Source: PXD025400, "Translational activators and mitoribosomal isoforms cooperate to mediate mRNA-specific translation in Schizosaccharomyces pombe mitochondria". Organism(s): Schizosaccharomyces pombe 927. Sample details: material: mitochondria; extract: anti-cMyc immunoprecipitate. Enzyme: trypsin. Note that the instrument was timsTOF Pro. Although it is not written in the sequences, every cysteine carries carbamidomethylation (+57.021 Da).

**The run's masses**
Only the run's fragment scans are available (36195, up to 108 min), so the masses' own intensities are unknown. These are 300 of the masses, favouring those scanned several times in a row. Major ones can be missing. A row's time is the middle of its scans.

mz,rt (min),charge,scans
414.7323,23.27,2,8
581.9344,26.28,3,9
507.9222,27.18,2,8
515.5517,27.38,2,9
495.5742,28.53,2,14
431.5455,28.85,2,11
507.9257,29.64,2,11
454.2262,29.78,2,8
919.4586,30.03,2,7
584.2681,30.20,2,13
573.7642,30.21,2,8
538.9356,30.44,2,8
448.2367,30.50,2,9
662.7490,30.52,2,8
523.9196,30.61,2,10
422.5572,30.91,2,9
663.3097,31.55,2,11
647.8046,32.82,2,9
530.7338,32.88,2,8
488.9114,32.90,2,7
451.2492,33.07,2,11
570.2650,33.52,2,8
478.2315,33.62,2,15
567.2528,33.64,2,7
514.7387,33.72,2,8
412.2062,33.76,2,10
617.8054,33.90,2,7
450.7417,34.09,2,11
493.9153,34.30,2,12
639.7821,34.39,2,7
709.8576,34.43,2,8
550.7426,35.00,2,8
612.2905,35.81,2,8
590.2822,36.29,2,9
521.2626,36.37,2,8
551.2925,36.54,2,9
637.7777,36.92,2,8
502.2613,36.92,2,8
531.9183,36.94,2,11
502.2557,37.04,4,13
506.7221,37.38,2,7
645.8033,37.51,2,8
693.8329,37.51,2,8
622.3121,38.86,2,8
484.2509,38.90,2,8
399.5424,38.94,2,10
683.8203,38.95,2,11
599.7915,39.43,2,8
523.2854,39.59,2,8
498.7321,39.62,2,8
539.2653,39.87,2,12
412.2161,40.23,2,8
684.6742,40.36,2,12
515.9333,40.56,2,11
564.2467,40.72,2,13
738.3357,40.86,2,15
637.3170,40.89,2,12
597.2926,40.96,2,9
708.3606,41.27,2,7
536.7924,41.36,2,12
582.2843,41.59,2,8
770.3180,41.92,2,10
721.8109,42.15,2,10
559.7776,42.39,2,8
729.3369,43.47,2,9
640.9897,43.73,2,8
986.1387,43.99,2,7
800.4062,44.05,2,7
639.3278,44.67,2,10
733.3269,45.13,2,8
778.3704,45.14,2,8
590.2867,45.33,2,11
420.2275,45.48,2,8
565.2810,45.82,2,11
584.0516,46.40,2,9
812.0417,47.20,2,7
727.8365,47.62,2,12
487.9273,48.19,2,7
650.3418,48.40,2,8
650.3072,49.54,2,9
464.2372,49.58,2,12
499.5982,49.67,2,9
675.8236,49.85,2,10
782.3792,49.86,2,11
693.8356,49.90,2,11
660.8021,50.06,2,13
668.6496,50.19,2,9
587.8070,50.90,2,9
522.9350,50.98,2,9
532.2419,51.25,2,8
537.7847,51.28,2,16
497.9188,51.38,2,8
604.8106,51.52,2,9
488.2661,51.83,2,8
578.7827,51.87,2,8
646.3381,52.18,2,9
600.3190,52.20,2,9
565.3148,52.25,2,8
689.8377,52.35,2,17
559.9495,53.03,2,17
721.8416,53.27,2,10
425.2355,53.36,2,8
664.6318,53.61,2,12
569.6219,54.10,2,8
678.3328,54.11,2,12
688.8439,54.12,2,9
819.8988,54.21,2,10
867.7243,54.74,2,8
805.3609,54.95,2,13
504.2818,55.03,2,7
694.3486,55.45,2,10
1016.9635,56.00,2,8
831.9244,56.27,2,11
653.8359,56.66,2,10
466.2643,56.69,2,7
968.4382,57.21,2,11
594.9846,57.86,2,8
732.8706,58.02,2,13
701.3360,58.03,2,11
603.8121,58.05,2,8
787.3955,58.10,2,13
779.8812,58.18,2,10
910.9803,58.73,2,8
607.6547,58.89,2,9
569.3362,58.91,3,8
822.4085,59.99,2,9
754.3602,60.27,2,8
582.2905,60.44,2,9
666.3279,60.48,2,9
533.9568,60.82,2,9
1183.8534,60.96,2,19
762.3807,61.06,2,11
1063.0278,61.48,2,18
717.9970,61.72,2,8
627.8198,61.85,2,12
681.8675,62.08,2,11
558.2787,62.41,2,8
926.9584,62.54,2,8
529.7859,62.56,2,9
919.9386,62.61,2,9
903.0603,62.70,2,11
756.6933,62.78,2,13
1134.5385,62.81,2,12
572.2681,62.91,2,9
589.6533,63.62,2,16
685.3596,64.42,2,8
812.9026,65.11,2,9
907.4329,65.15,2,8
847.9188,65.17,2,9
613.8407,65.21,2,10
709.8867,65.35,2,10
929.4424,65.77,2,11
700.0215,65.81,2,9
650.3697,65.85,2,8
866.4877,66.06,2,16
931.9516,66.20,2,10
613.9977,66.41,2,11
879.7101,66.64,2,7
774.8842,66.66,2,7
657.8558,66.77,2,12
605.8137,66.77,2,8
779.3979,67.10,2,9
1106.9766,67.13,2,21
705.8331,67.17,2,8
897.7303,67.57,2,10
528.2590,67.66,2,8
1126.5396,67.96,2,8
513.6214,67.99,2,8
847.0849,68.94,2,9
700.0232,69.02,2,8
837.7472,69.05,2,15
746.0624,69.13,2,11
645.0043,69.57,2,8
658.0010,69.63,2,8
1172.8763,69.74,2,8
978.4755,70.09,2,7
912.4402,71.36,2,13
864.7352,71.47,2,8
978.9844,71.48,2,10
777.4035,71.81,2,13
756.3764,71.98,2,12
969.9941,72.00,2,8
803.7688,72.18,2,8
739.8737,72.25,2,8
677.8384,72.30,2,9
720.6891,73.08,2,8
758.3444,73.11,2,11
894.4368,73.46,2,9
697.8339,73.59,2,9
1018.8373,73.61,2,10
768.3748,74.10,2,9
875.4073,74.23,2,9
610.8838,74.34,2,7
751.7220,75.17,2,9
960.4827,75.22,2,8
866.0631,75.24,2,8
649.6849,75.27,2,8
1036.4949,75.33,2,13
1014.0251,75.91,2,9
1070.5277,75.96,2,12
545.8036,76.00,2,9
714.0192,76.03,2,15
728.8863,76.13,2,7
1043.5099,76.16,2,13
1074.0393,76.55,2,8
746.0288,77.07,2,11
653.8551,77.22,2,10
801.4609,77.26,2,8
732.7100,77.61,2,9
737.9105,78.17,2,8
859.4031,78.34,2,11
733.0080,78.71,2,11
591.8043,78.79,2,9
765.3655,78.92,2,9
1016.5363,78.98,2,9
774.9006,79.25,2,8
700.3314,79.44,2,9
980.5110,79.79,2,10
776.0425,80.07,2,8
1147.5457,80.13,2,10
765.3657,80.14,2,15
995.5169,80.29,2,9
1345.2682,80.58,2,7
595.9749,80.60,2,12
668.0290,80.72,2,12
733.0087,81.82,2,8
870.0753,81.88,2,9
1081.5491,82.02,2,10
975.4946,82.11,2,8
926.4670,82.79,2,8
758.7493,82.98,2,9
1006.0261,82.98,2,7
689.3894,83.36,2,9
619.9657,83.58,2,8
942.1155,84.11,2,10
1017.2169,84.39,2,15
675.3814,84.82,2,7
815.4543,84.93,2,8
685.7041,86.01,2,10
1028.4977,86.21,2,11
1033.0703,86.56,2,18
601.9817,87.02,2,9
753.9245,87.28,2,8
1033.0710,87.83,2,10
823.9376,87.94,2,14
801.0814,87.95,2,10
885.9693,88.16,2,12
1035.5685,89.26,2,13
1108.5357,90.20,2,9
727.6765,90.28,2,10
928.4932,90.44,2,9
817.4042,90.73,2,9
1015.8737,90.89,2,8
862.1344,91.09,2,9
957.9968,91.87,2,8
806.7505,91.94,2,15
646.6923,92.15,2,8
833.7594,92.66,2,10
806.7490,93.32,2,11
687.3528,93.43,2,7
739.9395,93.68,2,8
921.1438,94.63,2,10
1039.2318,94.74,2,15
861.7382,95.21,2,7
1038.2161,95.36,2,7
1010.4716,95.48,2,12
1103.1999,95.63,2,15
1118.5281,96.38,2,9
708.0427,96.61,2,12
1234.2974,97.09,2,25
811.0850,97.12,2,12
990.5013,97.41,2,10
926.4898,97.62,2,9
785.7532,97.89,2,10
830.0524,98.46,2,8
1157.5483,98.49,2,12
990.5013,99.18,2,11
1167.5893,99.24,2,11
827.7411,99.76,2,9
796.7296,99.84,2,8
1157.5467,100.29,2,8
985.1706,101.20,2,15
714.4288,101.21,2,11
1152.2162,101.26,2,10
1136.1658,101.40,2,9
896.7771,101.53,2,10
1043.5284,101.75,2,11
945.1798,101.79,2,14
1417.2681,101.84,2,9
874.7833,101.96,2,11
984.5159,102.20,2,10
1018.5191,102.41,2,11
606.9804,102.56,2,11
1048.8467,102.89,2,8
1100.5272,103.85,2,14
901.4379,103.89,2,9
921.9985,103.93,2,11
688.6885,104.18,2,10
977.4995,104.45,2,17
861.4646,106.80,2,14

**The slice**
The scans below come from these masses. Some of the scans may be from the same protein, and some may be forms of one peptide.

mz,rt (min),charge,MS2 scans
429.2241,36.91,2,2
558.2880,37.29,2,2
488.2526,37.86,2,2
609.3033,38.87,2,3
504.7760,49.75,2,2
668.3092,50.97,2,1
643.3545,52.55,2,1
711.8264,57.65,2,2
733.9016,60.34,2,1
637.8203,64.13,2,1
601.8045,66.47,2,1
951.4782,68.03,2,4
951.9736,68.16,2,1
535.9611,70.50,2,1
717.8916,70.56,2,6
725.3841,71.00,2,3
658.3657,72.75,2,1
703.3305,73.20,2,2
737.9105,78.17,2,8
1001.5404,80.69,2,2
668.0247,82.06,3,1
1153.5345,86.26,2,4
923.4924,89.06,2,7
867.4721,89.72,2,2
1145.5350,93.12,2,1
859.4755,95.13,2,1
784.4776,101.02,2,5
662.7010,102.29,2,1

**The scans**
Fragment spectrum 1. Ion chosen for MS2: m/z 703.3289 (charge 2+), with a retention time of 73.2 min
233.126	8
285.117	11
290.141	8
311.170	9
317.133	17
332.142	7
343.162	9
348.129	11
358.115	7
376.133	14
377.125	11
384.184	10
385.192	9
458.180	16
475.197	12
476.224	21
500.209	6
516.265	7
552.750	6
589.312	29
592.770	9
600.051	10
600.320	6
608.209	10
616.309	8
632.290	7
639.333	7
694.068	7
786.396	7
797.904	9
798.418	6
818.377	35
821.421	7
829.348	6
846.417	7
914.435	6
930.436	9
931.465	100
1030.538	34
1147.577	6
Fragment ions: y2 290.14 | IND internal 343.16 | b4-18 358.12 | b4 376.13 | b5 475.20 | y3 476.22 | y4 589.31 | y6 818.38 | y7-17 914.44 | b9 930.44 | y7 931.47 | y8 1030.54
Ranked matches:
* SAGCVINDLWDR (confidence 99%)

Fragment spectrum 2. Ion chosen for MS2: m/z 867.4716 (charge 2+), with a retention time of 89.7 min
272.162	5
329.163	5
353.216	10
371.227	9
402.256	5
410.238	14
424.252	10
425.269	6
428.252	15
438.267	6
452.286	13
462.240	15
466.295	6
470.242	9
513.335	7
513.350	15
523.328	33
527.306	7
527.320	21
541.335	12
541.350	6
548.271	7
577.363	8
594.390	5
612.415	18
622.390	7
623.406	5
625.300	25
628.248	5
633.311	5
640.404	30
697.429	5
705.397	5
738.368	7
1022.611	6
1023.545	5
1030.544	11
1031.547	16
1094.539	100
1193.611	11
Fragment ions: ASL internal 272.16 | VASL internal 371.23 | b5-18 410.24 | b5 428.25 | y4 462.24 | PVCI internal 470.24 | b6-18 523.33 | b6 541.34 | b7-18 622.39 | y5 625.30 | PVCIY internal 633.31 | b7 640.40 | y9-64 1030.54 | y9 1094.54 | y10 1193.61
Ranked matches:
* LGVASLVPVCIYPAM[Oxidation]K (confidence 90%)

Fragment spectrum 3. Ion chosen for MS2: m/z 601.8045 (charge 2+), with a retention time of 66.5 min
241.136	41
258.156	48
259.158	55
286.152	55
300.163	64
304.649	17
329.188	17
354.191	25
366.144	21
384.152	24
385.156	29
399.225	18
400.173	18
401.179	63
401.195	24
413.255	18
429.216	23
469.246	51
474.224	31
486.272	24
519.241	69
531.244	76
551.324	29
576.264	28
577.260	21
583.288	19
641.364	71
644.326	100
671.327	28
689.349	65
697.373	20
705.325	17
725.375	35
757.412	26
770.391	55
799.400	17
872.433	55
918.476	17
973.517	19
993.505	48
Fragment ions: a2 258.16 | b2 286.15 | y3 329.19 | b3 401.18 | y5 576.26 | y6-18 671.33 | y6 689.35
Ranked matches:
* VWDLICSPGR (confidence 99%)

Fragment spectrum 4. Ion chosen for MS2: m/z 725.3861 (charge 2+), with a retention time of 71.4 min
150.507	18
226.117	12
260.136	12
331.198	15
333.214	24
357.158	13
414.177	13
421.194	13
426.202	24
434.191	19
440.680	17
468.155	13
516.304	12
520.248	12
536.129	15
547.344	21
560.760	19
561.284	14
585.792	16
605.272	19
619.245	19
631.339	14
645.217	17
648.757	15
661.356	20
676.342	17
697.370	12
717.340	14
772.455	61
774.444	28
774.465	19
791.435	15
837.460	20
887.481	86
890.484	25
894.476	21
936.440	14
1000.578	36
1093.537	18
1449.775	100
Fragment ions: y3 333.21 | y5 547.34 | y7 772.46 | y8 887.48
Ranked matches:
* GTGSFIDPQTLSVK (confidence 85%)

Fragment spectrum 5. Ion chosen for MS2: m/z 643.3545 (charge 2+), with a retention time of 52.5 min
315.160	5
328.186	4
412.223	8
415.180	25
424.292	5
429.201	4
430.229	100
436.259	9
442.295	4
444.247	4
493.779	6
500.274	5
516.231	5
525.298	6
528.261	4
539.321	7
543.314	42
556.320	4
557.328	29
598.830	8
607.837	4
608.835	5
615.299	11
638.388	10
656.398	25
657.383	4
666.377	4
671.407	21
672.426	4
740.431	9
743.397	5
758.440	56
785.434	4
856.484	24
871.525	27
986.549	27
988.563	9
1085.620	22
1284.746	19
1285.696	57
Fragment ions: VDL internal 328.19 | y4-18 412.22 | b4 415.18 | y4 430.23 | DLSK internal 444.25 | y9^2 493.78 | a5 500.27 | y5-18 525.30 | b5 528.26 | y5 543.31 | y11-18^2 598.83 | y11^2 607.84 | b6 615.30 | y6 671.41 | y7-18 740.43 | b7 743.40 | y7 758.44 | b8 856.48 | y8 871.53 | y9 986.55 | y10 1085.62 | prec 1285.70
Ranked matches:
* AEVDLSKIPEGK (confidence 99%)

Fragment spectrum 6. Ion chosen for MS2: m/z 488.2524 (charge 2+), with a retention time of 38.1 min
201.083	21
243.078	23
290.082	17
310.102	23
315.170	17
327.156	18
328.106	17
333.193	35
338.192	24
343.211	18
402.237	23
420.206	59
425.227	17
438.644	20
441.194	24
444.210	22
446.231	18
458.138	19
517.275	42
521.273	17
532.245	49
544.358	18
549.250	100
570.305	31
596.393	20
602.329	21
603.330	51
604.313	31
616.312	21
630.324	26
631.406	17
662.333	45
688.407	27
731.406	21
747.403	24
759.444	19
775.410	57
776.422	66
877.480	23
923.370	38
Fragment ions: y3-18 315.17 | y4 420.21 | y5 549.25 | y6 662.33 | y7 775.41
Ranked matches:
* AEILESEGK (confidence 99%)

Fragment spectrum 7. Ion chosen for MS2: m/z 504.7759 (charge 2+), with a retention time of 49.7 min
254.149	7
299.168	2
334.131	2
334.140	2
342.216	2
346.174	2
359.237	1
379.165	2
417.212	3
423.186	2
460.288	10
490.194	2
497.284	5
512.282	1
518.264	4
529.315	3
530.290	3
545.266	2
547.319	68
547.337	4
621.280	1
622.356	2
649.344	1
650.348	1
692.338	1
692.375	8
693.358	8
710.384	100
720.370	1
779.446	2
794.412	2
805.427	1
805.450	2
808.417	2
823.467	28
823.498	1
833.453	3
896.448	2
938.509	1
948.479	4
Fragment ions: b3 299.17 | y3-17 342.22 | y3 359.24 | YSTA internal 423.19 | y4 460.29 | y5-18 529.32 | y5-17 530.29 | y5 547.32 | y6-18 692.38 | y6-17 693.36 | y6 710.38 | y7-18 805.45 | y7 823.47
Ranked matches:
* ANIYSTALR (confidence 99%)

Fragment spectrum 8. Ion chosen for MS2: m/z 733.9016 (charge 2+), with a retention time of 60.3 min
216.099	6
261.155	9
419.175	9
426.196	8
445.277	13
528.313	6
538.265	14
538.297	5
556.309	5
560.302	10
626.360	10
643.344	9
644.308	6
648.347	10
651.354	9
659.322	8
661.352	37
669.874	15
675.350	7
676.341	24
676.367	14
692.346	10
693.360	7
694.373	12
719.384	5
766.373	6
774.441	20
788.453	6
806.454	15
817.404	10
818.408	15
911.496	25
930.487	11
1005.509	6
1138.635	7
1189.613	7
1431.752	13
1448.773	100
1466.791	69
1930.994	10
Fragment ions: b2 216.10 | y2 261.16 | b4-17 426.20 | y4 445.28 | a5 528.31 | b5-18 538.30 | b5 556.31 | y5 560.30 | y11^2 626.36 | y6-18 643.34 | y6 661.35 | y12^2 669.87 | b6-18 675.35 | b6-17 676.34 | b6 693.36 | y7 774.44 | b7-18 788.45 | b7 806.45 | y8 911.50 | b9-17 1005.51 | y10 1138.64 | b11-17 1189.61 | prec 1466.79
Ranked matches:
* QSLNIHITDAINK (confidence 99%)

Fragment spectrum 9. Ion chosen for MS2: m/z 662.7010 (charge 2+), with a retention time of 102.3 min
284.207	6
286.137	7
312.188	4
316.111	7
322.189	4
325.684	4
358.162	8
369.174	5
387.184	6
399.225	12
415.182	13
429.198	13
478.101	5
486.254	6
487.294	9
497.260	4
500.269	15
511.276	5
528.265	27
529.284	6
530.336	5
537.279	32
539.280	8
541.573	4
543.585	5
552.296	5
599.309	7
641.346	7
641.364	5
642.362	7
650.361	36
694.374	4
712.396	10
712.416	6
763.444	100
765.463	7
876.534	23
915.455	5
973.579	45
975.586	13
Fragment ions: no assignments
Ranked matches: none found

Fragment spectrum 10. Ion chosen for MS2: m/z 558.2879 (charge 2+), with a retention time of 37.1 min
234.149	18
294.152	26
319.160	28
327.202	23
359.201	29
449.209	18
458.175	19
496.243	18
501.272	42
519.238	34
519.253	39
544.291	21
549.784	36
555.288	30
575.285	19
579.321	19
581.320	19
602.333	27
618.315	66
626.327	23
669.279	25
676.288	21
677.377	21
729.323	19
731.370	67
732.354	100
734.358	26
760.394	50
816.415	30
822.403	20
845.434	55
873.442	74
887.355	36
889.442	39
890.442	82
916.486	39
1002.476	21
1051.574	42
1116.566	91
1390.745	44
Fragment ions: y3 319.16 | INV internal 327.20 | y5 519.24 | prec-17^2 549.78 | b6-18 579.32 | y6 618.32 | y7 732.35 | y8 845.43 | y9 916.49
Ranked matches:
* QAAINVAEGDK (confidence 99%)

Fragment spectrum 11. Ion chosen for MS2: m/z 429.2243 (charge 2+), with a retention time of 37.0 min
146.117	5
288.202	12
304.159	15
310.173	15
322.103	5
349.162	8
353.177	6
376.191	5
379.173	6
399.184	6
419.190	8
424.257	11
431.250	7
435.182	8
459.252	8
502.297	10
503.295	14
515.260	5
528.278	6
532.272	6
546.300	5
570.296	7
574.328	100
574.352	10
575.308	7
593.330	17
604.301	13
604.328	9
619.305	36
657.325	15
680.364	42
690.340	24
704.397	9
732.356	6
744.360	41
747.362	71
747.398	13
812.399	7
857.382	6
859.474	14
Fragment ions: y2 310.17 | y4 570.30 | y5-64 593.33 | y5 657.33 | y6-64 680.36 | y6 744.36
Ranked matches:
* LSSM[Oxidation]IYK (confidence 85%)

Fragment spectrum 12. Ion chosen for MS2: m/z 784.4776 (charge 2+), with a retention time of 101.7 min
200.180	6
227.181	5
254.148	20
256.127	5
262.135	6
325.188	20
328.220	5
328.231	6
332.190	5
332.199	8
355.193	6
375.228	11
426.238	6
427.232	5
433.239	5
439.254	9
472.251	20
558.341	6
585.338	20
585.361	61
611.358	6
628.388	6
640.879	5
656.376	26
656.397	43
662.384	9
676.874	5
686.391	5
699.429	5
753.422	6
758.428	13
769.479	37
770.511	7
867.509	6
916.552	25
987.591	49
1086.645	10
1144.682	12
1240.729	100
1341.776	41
Fragment ions: PGV internal 254.15 | TPG internal 256.13 | y2 262.14 | PGVA internal 325.19 | b3 328.22 | AFL internal 332.20 | y3 375.23 | PIID internal 439.25 | PGVAFL internal 585.34 | y5 585.36 | y6 656.40 | y13-18^2 662.38 | y7 769.48 | y8 916.55 | y9 987.59 | y10 1086.65 | y12 1240.73 | y13 1341.78
Ranked matches:
* ILTPGVAFLAPIIDK (confidence 99%)

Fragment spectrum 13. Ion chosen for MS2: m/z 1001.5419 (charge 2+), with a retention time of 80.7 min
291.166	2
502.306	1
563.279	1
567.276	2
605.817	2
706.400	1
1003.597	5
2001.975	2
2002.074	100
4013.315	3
Fragment ions: y3 291.17 | b10^2 502.31 | y5 567.28 | b7 706.40 | b10 1003.60 | prec 2002.07
Ranked matches:
* RGPAPLNLAIPAYTFEGSK (confidence 60%)

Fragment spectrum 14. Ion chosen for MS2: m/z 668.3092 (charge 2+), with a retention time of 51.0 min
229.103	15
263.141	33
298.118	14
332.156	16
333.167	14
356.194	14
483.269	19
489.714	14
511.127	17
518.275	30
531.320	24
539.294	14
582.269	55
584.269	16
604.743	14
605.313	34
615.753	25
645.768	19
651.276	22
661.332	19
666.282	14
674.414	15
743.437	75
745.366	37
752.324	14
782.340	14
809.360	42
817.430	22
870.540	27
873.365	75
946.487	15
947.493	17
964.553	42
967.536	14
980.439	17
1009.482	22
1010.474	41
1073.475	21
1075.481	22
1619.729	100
Fragment ions: b2 263.14 | b3-18 332.16 | y4-64 518.28 | y4 582.27 | y7-64 809.36 | y7 873.37 | y9-64 1009.48 | y9 1073.48
Ranked matches:
* YVSIGM[Oxidation]SPYM[Oxidation]R (confidence 90%)

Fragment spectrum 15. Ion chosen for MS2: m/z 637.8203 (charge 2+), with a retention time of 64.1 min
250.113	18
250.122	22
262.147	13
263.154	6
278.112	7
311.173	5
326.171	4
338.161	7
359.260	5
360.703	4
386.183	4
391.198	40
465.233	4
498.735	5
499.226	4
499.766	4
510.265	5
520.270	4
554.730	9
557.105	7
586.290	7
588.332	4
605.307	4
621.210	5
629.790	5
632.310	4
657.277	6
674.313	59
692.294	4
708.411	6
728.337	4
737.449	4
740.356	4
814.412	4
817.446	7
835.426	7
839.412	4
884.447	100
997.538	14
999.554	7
Fragment ions: a2 250.12 | y2 262.15 | b2 278.11 | b3 391.20 | y6-17 657.28 | y6 674.31 | y8 884.45 | y9 997.54
Ranked matches:
* NYLPIPEADSR (confidence 90%)

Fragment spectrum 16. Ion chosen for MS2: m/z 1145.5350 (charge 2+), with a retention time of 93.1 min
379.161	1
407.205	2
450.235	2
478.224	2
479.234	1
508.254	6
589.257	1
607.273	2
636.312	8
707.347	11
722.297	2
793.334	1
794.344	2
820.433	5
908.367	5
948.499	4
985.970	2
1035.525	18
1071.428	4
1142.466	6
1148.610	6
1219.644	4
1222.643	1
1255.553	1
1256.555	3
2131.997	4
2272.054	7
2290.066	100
Fragment ions: b4 379.16 | y3 407.21 | a5 450.24 | b5 478.22 | y4 508.25 | b6-18 589.26 | b6 607.27 | y5 636.31 | y6 707.35 | b7 722.30 | b8 793.33 | y7 820.43 | b9 908.37 | y8 948.50 | y9 1035.53 | b10 1071.43 | b11 1142.47 | y10 1148.61 | y11 1219.64 | b12 1255.55 | y19 2132.00 | prec 2290.07
Ranked matches:
* ASYGVEDADYAISQLAQTTMR (confidence 99%)

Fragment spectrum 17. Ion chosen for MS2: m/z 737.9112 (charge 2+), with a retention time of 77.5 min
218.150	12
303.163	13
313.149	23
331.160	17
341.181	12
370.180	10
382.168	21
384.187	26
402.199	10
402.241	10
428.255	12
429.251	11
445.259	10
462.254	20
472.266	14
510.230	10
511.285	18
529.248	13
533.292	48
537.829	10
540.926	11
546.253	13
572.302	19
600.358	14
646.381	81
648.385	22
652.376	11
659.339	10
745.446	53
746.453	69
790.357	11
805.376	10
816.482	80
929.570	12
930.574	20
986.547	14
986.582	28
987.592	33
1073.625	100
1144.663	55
Fragment ions: b4-18 313.15 | b4 331.16 | b5-18 384.19 | b5 402.20 | y4 462.25 | y5 533.29 | b7 546.25 | y6 646.38 | b8 659.34 | y7 745.45 | y8 816.48 | y9 929.57 | y10 986.58 | y10 isotope 987.59 | y11 1073.63 | y12 1144.66
Ranked matches:
* ASATASGIAVLADSIK (confidence 99%)

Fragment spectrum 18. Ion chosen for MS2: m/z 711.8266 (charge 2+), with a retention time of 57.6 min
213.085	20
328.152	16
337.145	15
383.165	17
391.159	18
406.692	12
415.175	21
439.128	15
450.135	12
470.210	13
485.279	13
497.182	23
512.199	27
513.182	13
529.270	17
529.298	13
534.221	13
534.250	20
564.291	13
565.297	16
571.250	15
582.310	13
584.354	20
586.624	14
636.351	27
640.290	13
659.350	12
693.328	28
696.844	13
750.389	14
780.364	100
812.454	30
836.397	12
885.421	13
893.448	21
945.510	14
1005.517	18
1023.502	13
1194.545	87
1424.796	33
Fragment ions: ENF internal 391.16 | b5-18 512.20 | y4 564.29 | y5 693.33 | y6 780.36 | y7 893.45 | y10 1194.55
Ranked matches:
* EVGDELSENFQR (confidence 90%)

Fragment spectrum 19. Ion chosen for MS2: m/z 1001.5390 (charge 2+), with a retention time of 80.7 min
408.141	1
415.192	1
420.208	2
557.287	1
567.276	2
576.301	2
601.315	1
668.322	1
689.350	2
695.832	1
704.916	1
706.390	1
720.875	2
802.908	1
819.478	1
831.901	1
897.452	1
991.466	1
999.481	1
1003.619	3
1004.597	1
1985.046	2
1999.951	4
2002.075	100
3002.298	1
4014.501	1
Fragment ions: y4 420.21 | y5 567.28 | y6 668.32 | b7 706.39 | b8 819.48 | y9 999.48 | b10 1003.62 | prec 2002.08
Ranked matches:
* RGPAPLNLAIPAYTFEGSK (confidence 90%)

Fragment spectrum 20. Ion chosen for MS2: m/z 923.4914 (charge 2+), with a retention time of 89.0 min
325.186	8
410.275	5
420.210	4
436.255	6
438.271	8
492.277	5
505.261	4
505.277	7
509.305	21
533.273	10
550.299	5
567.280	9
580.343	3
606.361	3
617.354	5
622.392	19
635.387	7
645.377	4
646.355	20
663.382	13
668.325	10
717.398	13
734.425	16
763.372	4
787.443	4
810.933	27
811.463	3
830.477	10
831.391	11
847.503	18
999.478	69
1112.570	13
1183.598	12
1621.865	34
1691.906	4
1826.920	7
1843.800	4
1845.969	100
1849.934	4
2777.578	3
Relative to scan 19, this peptide measures about 156.10 Da lighter. The peaks in common include scan 19's y4, y5, y6 and y9. Moved by the same mass: scan 19's b7 to 550.30 (b6 here), b8 to 663.38 (b7 here).
Fragment ions: PLN internal 325.19 | y4 420.21 | b5 436.26 | PLNL internal 438.27 | PLNLA internal 509.31 | b6-17 533.27 | b6 550.30 | y5 567.28 | PAPLNL internal 606.36 | PLNLAI internal 622.39 | a7 635.39 | b7-18 645.38 | b7-17 646.36 | b7 663.38 | y6 668.33 | b8-17 717.40 | b8 734.43 | y15^2 810.93 | b9-17 830.48 | y7 831.39 | b9 847.50 | y9 999.48 | y10 1112.57 | y11 1183.60 | y16 1691.91 | prec 1845.97
Ranked matches:
* GPAPLNLAIPAYTFEGSK (confidence 99%)

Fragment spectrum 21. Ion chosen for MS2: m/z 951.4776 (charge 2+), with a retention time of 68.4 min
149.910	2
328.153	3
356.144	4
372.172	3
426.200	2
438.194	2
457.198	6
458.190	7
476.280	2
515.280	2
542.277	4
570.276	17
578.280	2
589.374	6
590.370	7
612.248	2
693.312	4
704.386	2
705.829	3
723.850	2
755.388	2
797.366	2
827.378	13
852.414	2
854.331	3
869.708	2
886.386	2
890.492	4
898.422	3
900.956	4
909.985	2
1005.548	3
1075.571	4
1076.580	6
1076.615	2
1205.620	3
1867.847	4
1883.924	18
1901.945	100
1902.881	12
Fragment ions: b3 328.15 | PEE internal 356.14 | b4 457.20 | y4 476.28 | b5 570.28 | y5 589.37 | y6 704.39 | b7 827.38 | y15^2 852.41 | y8 890.49 | b8 898.42 | y16^2 900.96 | y10 1075.57 | prec 1901.95
Ranked matches:
* TPEEIQEANSVDISTLR (confidence 99%)

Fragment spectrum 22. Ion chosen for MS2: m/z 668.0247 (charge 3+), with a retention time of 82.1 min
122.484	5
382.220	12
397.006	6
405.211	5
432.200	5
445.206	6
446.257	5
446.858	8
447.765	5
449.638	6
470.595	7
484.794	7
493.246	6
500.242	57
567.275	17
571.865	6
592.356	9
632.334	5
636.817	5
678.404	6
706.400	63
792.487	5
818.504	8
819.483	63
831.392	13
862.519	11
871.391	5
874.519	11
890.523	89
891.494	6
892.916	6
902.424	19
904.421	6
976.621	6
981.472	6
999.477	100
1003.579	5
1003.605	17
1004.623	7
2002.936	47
Same neutral mass as scan 19, in a different charge state. Recurring here: that scan's b7, b8, b10, y5 and y9.
Fragment ions: b4 382.22 | y9^2 500.24 | y5 567.28 | b6 592.36 | a7 678.40 | b7 706.40 | b8 819.48 | y7 831.39 | b9 890.52 | y8 902.42 | y9-18 981.47 | y9 999.48 | b10 1003.61
Ranked matches:
* RGPAPLNLAIPAYTFEGSK (confidence 99%)

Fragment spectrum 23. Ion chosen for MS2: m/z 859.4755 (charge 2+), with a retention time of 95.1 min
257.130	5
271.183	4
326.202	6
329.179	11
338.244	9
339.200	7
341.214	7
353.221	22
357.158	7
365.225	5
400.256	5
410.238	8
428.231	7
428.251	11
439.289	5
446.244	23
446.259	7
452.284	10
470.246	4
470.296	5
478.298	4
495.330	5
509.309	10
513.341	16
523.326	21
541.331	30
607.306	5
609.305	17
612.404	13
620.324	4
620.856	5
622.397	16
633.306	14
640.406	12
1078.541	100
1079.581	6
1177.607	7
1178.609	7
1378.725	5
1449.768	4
Compared with scan 2, this peptide measures about 15.99 Da lighter. Recurring here: that scan's b5, b6 and b7. Shifted by that mass: that scan's y4 to 446.24, y5 to 609.31, y9 to 1078.54, y10 to 1177.61.
Fragment ions: b4 341.21 | PVC internal 357.16 | a5 400.26 | b5-18 410.24 | y4-18 428.23 | b5 428.25 | y4 446.24 | a6 513.34 | b6-18 523.33 | b6 541.33 | y5 609.31 | a7 612.40 | b7-18 622.40 | PVCIY internal 633.31 | b7 640.41 | y9 1078.54 | y10 1177.61 | y10 isotope 1178.61
Ranked matches:
* LGVASLVPVCIYPAMK (confidence 90%)

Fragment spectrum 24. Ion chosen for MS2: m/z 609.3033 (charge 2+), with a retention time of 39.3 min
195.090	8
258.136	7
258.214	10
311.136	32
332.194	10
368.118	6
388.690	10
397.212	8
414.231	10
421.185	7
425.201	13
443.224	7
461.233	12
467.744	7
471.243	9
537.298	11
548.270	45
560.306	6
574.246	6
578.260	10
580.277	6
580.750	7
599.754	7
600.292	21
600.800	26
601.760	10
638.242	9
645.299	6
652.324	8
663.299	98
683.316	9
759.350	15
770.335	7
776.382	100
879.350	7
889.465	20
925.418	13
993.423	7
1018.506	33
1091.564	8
Fragment ions: b3-18 311.14 | y3 332.19 | y7^2 388.69 | b4-17 425.20 | y4-18 443.22 | y4 461.23 | b5-18 537.30 | y5 548.27 | prec-17^2 600.80 | b6-18 652.32 | y6 663.30 | y7-17 759.35 | y7 776.38 | y8 889.47 | b9-18 925.42 | y9 1018.51
Ranked matches:
* QAEILDSEGQK (confidence 99%)

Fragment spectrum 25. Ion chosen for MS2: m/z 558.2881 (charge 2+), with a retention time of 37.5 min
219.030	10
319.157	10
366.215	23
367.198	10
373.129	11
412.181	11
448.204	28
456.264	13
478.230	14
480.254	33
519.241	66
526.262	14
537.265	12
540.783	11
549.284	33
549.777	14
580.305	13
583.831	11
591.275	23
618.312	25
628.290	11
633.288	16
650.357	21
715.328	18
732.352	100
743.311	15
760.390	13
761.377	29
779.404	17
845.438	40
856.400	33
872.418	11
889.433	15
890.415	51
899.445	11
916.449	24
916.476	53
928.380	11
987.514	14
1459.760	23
Same precursor as scan 10 and at about the same time. Shared peaks include that scan's y5, y6, y7, y8 and y9.
Fragment ions: b4-18 366.22 | b4-17 367.20 | y4 448.20 | b5-18 480.25 | y5 519.24 | prec-18^2 549.28 | prec-17^2 549.78 | b6-17 580.31 | y6 618.31 | b7-18 650.36 | y7-17 715.33 | y7 732.35 | b8-18 779.40 | y8 845.44 | y9-17 899.45 | y9 916.48 | y10 987.51
Ranked matches:
* QAAINVAEGDK (confidence 99%)

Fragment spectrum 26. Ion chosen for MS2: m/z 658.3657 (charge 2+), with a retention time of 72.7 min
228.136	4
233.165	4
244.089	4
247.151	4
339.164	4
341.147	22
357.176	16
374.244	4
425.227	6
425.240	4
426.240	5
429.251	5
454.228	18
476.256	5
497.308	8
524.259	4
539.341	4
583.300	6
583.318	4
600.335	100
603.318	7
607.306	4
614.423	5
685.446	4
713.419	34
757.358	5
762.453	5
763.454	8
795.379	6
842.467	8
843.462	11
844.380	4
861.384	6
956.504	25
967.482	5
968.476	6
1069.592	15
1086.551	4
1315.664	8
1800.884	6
Fragment ions: IN internal 228.14 | PEN internal 341.15 | INE internal 357.18 | y3 374.24 | NEIP internal 454.23 | y5-17 583.30 | y5 600.34 | b5 603.32 | y6 713.42 | y7 842.47 | y8 956.50 | y9 1069.59
Ranked matches:
* VFINEIPENLK (confidence 99%)

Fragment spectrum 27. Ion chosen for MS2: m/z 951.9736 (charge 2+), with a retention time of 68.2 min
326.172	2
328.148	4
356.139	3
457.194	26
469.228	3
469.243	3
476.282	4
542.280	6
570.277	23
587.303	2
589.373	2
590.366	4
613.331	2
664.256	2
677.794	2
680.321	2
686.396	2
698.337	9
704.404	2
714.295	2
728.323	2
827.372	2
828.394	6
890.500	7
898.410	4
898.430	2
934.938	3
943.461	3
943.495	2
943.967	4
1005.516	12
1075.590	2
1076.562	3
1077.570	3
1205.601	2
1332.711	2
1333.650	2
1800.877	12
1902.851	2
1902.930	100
Against scan 21, this peptide measures about 0.99 Da heavier. Shared peaks include scan 21's b3, b4, b5, b7, b8, y4, y5 and y8. Moved by the same mass: scan 21's y10 to 1076.56.
Fragment ions: b3 328.15 | b4 457.19 | PEEI internal 469.23 | y4 476.28 | a5 542.28 | b5 570.28 | y5 589.37 | b6-18 680.32 | y6-18 686.40 | b6 698.34 | y6 704.40 | b7 827.37 | y8 890.50 | b8 898.41 | prec-17^2 943.46 | prec-17^2 isotope 943.97 | y9 1005.52 | y10 1076.56 | y10 isotope 1077.57 | y11 1205.60 | y12 1333.65 | prec 1902.93
Ranked matches:
* TPEEIQEAN[Deamidated]SVDISTLR (confidence 99%)

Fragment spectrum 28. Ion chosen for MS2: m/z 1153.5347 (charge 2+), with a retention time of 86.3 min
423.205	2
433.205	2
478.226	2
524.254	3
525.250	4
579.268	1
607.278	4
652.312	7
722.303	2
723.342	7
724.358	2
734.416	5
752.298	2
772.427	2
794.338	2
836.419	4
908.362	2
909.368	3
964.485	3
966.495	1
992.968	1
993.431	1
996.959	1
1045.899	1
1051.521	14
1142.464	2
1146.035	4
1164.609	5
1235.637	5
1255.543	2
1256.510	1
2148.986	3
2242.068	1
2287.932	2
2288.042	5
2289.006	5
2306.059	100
Relative to scan 16, the neutral mass is about 16.00 Da heavier. Recurring here: that scan's b5, b6, b7, b9, b11 and b12. Moved by the same mass: that scan's y3 to 423.21, y4 to 524.25, y5 to 652.31, y6 to 723.34, y7 to 836.42.
Fragment ions: y3 423.21 | b5 478.23 | y4 524.25 | b6 607.28 | y5 652.31 | b7 722.30 | y6 723.34 | y7-64 772.43 | y7 836.42 | b9 908.36 | y8 964.49 | y18^2 992.97 | y9 1051.52 | b11 1142.46 | y10 1164.61 | y11 1235.64 | b12 1255.54 | prec 2306.06
Ranked matches:
* ASYGVEDADYAISQLAQTTM[Oxidation]R (confidence 99%)

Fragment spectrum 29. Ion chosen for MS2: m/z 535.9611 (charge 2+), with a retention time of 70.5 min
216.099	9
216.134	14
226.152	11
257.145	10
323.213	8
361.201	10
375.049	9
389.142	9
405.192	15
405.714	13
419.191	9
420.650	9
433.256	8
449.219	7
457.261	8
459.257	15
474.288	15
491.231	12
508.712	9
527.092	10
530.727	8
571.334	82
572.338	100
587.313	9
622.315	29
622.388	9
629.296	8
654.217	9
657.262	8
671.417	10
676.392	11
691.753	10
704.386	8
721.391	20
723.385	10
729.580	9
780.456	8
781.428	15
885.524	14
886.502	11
Fragment ions: no assignments
Ranked matches: none found

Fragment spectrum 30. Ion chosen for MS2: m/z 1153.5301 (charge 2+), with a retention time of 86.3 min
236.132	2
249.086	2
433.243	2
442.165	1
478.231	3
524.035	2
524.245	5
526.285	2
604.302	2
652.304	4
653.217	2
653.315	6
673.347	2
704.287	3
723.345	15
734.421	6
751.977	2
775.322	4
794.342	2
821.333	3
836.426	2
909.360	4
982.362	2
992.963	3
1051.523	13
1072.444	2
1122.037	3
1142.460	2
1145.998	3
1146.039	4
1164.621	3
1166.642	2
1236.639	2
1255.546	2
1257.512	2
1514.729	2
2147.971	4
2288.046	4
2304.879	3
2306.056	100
Same precursor as scan 28 and at about the same time. Recurring here: scan 28's b12, y4, y5, y6, y7, y9, y10 and y18^2.
Fragment ions: b5 478.23 | y4 524.25 | y5 652.30 | b7-18 704.29 | y6 723.35 | b8-18 775.32 | y7 836.43 | y18^2 992.96 | y9 1051.52 | b11 1142.46 | y10 1164.62 | b12 1255.55 | y19 2147.97 | prec 2306.06
Ranked matches:
* ASYGVEDADYAISQLAQTTM[Oxidation]R (confidence 90%)

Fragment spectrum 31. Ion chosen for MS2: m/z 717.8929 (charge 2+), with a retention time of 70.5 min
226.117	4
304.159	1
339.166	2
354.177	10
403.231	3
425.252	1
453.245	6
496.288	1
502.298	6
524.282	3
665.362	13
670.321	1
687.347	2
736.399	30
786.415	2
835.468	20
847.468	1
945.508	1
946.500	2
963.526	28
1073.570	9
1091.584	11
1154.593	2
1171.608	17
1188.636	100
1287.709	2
Fragment ions: PQ internal 226.12 | y2 304.16 | PQQ internal 354.18 | y3 403.23 | VPQQ internal 453.25 | y4 502.30 | PQQVA internal 524.28 | y5 665.36 | PQQVAY internal 687.35 | y6 736.40 | y7 835.47 | y8-18 945.51 | y8-17 946.50 | y8 963.53 | y9-18 1073.57 | y9 1091.58 | y10-17 1171.61 | y10 1188.64 | y11 1287.71
Ranked matches:
* FVPQQVAYVVER (confidence 99%)

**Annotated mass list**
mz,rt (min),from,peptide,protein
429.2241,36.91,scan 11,LSSM[Oxidation]IYK,ppt1
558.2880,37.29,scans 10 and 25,QAAINVAEGDK,SPBC16G5.07c
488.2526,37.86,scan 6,AEILESEGK,SPBC16G5.07c
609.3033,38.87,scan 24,QAEILDSEGQK,SPBC16G5.07c
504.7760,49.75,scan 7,ANIYSTALR,ppt1
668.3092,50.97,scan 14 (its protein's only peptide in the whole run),YVSIGM[Oxidation]SPYM[Oxidation]R,gpi14 (rests on one peptide)
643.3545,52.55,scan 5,AEVDLSKIPEGK,rip1
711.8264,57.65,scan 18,EVGDELSENFQR,blt1
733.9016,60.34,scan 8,QSLNIHITDAINK,SPBC16G5.07c
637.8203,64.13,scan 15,NYLPIPEADSR,blt1
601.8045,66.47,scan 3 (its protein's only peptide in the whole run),VWDLICSPGR,fet4 (rests on one peptide)
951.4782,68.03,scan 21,TPEEIQEANSVDISTLR,rip1
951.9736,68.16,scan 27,TPEEIQEAN[Deamidated]SVDISTLR,rip1
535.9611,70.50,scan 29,unlabelled,-
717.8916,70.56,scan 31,FVPQQVAYVVER,SPBC16G5.07c
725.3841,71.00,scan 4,GTGSFIDPQTLSVK,dld1
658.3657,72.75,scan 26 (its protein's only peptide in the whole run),VFINEIPENLK,ism1 (rests on one peptide)
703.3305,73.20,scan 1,SAGCVINDLWDR,ppt1
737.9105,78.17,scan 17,ASATASGIAVLADSIK,SPBC16G5.07c
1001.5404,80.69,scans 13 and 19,RGPAPLNLAIPAYTFEGSK,rip1
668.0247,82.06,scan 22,RGPAPLNLAIPAYTFEGSK,rip1
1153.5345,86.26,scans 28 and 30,ASYGVEDADYAISQLAQTTM[Oxidation]R,SPBC16G5.07c
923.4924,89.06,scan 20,GPAPLNLAIPAYTFEGSK,rip1
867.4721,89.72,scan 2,LGVASLVPVCIYPAM[Oxidation]K,ppt1
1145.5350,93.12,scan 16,ASYGVEDADYAISQLAQTTMR,SPBC16G5.07c
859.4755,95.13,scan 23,LGVASLVPVCIYPAMK,ppt1
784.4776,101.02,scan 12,ILTPGVAFLAPIIDK,SPBC16G5.07c
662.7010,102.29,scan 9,unlabelled,-

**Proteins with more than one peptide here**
- Scans 1, 2, 7, 11 and 23: 4 peptides of 4-hydroxybenzoate polyprenyltransferase, mitochondrial (ppt1, Q10252). These scans cover residues 119-130, 179-194, 259-267 and 312-318 of its 358 residues.
- Scans 5, 19, 20, 21, 22 and 27: 4 peptides of Cytochrome b-c1 complex subunit Rieske, mitochondrial (rip1, Q09154). These scans cover residues 107-118, 135-151 and 206-224 of its 228 residues. Scan 13 may belong here too.
- Scans 6, 8, 10, 12, 16, 17, 24, 25, 28, 30 and 31: 8 peptides of Uncharacterized protein C16G5.07c (SPBC16G5.07c, O60121). These scans cover residues 55-66, 73-87, 130-150, 166-178, 217-225, 227-248 and 266-281 of its 354 residues.
- Scans 15 and 18: 2 peptides of Mitosis inducer protein blt1 (blt1, O74338). These scans cover residues 62-72 and 239-250 of its 700 residues.